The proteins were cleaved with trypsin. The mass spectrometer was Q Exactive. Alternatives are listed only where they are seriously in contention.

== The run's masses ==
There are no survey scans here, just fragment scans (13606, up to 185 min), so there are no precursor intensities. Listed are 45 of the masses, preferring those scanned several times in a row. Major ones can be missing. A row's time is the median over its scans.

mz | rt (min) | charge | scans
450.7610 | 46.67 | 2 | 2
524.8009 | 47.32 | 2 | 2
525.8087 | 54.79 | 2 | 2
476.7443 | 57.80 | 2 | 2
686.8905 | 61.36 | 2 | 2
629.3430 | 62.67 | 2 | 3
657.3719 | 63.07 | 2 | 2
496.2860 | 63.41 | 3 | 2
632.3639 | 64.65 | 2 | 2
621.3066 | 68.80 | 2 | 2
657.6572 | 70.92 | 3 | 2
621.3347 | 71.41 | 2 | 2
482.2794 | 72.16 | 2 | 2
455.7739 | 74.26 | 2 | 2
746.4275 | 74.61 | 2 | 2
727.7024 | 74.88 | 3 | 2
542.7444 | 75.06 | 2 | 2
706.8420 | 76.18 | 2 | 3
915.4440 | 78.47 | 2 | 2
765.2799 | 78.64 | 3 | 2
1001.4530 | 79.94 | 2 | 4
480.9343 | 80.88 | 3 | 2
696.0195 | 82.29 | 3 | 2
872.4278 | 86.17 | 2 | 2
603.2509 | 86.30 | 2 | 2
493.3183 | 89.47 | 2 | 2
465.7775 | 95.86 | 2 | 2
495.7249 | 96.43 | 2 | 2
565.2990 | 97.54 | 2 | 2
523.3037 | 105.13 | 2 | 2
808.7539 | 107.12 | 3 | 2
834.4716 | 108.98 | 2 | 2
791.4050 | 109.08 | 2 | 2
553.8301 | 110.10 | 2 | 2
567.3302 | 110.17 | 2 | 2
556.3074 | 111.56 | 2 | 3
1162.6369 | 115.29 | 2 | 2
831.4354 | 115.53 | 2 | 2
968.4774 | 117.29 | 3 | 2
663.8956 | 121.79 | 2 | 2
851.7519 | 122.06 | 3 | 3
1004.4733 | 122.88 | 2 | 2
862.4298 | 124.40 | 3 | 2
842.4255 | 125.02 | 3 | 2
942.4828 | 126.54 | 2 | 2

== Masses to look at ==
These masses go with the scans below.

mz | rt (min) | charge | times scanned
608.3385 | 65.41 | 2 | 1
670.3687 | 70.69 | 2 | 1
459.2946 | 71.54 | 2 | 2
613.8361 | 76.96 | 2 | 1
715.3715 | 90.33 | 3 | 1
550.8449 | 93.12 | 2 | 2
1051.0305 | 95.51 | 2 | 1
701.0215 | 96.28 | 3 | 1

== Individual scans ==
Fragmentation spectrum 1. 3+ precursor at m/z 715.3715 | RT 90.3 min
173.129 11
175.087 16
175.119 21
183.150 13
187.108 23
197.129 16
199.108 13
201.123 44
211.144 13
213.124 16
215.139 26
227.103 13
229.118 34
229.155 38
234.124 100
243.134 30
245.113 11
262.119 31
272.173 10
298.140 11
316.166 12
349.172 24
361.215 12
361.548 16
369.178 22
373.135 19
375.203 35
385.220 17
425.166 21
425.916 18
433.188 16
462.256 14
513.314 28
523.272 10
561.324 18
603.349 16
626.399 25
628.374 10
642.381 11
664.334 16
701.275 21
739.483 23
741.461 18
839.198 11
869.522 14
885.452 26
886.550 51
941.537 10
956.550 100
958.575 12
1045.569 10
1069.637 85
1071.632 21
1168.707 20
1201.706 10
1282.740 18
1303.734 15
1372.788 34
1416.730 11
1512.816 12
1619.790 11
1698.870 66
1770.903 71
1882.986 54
Call: NFLAGEDDNVISQIERPVK (confidence 99%)
Fragment ions: 229.155 y2-NH3, 234.124 a2, 262.119 b2, 373.135 AGED internal, 375.203 b3, 628.374 y5, 741.461 y6, 869.522 y7, 885.452 y16²⁺, 956.550 y8, 1069.637 y9, 1168.707 y10, 1282.740 y11, 1512.816 y13, 1698.870 y15, 1882.986 y17

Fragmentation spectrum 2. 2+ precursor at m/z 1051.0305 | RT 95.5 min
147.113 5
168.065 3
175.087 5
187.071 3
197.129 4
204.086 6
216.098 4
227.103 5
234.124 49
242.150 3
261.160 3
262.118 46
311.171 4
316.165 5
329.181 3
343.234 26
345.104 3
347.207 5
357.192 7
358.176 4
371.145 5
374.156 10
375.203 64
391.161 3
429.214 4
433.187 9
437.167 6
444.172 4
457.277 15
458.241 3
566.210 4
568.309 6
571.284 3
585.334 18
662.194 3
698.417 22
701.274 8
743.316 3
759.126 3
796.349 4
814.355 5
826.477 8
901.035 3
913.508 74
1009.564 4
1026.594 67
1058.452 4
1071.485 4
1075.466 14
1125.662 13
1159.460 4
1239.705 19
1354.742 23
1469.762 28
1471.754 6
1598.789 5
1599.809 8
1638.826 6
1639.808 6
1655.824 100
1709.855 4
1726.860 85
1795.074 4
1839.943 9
Call: NFLAGEDDNVISQIQNPVK (confidence 99%)
Fragment ions: 147.113 y1, 187.071 GE internal, 197.129 PV internal, 216.098 SQ internal, 234.124 a2, 242.150 QI internal, 261.160 FL internal, 262.118 b2, 311.171 NPV internal, 329.181 ISQ internal, 343.234 y3, 345.104 DDN internal, 347.207 a3, 357.192 b3-H2O, 358.176 b3-NH3, 375.203 b3, 429.214 b4-NH3, 444.172 DDNV internal, 457.277 y4, 568.309 y5-NH3, 585.334 y5, 698.417 y6, 826.477 y7, 913.508 y8, 1009.564 y9-NH3, 1026.594 y9, 1058.452 b10-NH3, 1075.466 b10, 1125.662 y10, 1239.705 y11, 1354.742 y12, 1469.762 y13, 1598.789 y14, 1655.824 y15, 1726.860 y16, 1839.943 y17

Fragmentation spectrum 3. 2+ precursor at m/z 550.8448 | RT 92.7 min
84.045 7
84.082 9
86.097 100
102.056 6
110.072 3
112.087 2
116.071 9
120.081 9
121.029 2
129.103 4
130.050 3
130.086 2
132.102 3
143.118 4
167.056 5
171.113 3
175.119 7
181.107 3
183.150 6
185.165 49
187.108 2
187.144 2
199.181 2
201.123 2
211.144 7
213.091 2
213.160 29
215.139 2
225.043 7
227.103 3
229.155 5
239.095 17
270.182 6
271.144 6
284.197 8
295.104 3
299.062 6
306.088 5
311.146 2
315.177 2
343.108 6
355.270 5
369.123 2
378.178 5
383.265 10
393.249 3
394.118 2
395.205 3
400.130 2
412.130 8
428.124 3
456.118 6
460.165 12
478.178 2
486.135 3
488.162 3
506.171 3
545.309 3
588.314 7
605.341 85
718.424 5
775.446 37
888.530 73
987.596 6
Call: LVLGIPLYGR (confidence 99%)
Fragment ions: 86.097 imm(L/I), 112.087 imm(R-NH3), 143.118 LG-CO internal, 171.113 LG internal, 175.119 y1, 183.150 IP-CO internal, 185.165 a2, 211.144 IP internal, 213.160 b2, 270.182 VLG internal, 284.197 LGI internal, 355.270 a4, 378.178 y3-NH3, 383.265 b4, 395.205 y3, 588.314 y5-NH3, 605.341 y5, 718.424 y6, 775.446 y7, 888.530 y8, 987.596 y9

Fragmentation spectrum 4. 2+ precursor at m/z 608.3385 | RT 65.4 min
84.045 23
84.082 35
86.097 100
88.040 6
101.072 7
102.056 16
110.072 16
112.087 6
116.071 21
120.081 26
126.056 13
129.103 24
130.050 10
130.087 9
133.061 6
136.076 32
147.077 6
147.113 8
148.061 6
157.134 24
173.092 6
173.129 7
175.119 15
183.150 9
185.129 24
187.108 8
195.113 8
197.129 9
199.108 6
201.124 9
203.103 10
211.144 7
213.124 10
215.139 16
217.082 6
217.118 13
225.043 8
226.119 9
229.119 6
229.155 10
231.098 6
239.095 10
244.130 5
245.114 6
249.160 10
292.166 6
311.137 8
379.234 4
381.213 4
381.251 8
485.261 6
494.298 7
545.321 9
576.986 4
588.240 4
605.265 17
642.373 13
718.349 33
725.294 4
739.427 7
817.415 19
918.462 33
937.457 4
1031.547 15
Call: AILTVLNSNDR (confidence 99%)
Fragment ions: 86.097 imm(L/I), 88.040 imm(D), 112.087 imm(R-NH3), 157.134 a2, 175.119 y1, 185.129 b2, 381.251 b4-H2O, 588.240 y5-NH3, 605.265 y5, 718.349 y6, 817.415 y7, 918.462 y8, 1031.547 y9

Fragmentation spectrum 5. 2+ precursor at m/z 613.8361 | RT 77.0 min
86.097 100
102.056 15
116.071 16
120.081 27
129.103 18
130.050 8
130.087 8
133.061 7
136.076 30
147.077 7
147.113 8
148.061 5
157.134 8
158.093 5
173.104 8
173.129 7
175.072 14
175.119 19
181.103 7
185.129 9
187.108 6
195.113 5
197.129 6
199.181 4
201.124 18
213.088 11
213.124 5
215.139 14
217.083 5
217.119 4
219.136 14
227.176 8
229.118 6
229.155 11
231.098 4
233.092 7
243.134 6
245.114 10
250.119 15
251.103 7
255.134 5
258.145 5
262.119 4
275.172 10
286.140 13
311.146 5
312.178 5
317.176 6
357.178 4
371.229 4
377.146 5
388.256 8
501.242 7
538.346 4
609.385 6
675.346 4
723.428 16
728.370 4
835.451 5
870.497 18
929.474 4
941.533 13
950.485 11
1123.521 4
Call: DGLAFNAILHR (confidence 50%); else DGLAFNAIIHR (confidence 50%)
The I/L forms fit the peaks equally well.
Fragment ions (first sequence): 86.097 imm(L/I), 120.081 imm(F), 158.093 y1-NH3, 175.119 y1, 258.145 a3, 286.140 b3, 312.178 y2, 357.178 b4, 538.346 y4, 609.385 y5, 723.428 y6, 870.497 y7, 941.533 y8

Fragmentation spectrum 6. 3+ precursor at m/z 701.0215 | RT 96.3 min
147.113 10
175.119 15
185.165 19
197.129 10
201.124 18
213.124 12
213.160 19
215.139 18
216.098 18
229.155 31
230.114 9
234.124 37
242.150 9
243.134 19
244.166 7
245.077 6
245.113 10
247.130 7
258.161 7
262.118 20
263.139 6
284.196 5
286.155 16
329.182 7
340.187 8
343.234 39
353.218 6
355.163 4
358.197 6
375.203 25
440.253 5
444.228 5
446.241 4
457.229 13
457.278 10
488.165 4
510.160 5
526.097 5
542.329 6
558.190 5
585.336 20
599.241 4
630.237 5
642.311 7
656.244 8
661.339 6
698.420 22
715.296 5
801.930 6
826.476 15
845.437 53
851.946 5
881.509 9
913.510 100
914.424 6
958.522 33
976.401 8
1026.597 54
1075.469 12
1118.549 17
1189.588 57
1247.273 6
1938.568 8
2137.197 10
The same neutral mass as scan 2, at another charge. The peaks in common include scan 2's y1, y3, y4, y5, y6, y7, y8 and y9.
Call: NFLAGEDDNVISQIQNPVK (confidence 99%)
Fragment ions: 147.113 y1, 185.165 VI-CO internal, 197.129 PV internal, 201.124 IS internal, 213.160 VI internal, 216.098 SQ internal, 229.155 y2-NH3, 234.124 a2, 242.150 QI internal, 245.077 ED internal, 262.118 b2, 329.182 ISQ internal, 343.234 y3, 375.203 b3, 440.253 y4-NH3, 446.241 b4, 457.278 y4, 585.336 y5, 698.420 y6, 826.476 y7, 913.510 y8, 976.401 b9, 1026.597 y9, 1075.469 b10

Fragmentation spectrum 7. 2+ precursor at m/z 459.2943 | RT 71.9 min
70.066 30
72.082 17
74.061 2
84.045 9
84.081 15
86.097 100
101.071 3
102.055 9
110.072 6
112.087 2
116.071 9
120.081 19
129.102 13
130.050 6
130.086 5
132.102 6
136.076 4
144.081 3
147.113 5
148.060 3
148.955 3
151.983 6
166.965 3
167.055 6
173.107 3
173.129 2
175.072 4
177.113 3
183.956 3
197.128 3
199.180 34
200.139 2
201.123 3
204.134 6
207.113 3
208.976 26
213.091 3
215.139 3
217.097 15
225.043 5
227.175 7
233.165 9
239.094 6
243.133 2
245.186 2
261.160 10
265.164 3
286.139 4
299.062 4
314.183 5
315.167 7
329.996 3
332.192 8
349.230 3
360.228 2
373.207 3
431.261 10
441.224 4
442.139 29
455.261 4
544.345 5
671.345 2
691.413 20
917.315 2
Call: LIFIVQGK (confidence 99%)
Fragment ions: 72.082 imm(V), 84.045 imm(Q-NH3), 84.081 imm(K-NH3), 86.097 imm(L/I), 101.071 imm(Q), 120.081 imm(F), 129.102 y1-H2O, 130.086 y1-NH3, 147.113 y1, 199.180 a2, 204.134 y2, 227.175 b2, 233.165 IF-CO internal, 261.160 IF internal, 314.183 y3-H2O, 315.167 y3-NH3, 332.192 y3, 360.228 FIV internal, 431.261 y4, 544.345 y5, 691.413 y6

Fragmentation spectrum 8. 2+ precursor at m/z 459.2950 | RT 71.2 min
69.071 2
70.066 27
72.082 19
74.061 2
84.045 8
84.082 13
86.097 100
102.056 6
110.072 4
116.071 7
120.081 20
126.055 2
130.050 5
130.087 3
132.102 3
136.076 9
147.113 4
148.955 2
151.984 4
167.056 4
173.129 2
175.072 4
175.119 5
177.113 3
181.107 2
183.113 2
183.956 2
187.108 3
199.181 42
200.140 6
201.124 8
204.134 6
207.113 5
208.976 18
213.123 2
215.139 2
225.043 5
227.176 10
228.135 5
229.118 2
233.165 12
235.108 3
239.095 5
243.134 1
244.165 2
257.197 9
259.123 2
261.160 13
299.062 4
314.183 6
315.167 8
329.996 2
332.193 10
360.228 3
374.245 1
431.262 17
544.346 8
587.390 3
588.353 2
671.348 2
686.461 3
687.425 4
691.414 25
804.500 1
The same precursor as scan 7. Recurring here: scan 7's b2, y1, y2, y3, y4, y5 and y6.
Call: LIFIVQGK (confidence 99%)
Fragment ions: 72.082 imm(V), 84.045 imm(Q-NH3), 84.082 imm(K-NH3), 86.097 imm(L/I), 120.081 imm(F), 130.087 y1-NH3, 147.113 y1, 187.108 y2-NH3, 199.181 a2, 200.140 VQ-CO internal, 204.134 y2, 227.176 b2, 228.135 VQ internal, 233.165 IF-CO internal, 261.160 IF internal, 314.183 y3-H2O, 315.167 y3-NH3, 332.193 y3, 360.228 FIV internal, 374.245 b3, 431.262 y4, 544.346 y5, 691.414 y6, 804.500 y7

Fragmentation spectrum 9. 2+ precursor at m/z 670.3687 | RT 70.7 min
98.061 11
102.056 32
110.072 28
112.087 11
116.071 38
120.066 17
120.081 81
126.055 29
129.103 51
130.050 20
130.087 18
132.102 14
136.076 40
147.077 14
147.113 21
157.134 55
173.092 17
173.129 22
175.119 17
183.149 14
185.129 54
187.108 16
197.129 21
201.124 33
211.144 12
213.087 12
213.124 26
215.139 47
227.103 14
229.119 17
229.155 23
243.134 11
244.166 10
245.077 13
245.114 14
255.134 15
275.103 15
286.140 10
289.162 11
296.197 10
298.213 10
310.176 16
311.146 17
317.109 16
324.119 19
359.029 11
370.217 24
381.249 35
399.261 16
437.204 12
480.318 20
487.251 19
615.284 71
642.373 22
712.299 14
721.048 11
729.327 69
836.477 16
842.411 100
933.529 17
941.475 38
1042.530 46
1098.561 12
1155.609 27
Call: AILTVLNPNDRN (confidence 99%)
Fragment ions: 112.087 imm(R-NH3), 157.134 a2, 185.129 b2, 289.162 y2, 298.213 b3, 381.249 b4-H2O, 399.261 b4, 480.318 b5-H2O, 615.284 y5, 712.299 y6-NH3, 729.327 y6, 842.411 y7, 941.475 y8, 1042.530 y9, 1155.609 y10

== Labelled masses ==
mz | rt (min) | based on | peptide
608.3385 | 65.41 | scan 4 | AILTVLNSNDR
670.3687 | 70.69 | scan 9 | AILTVLNPNDRN
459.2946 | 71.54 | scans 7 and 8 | LIFIVQGK
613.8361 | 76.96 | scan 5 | DGLAFNAILHR (I or L uncertain)
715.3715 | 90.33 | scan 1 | NFLAGEDDNVISQIERPVK
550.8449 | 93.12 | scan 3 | LVLGIPLYGR
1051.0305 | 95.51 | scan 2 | NFLAGEDDNVISQIQNPVK
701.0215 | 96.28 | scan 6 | NFLAGEDDNVISQIQNPVK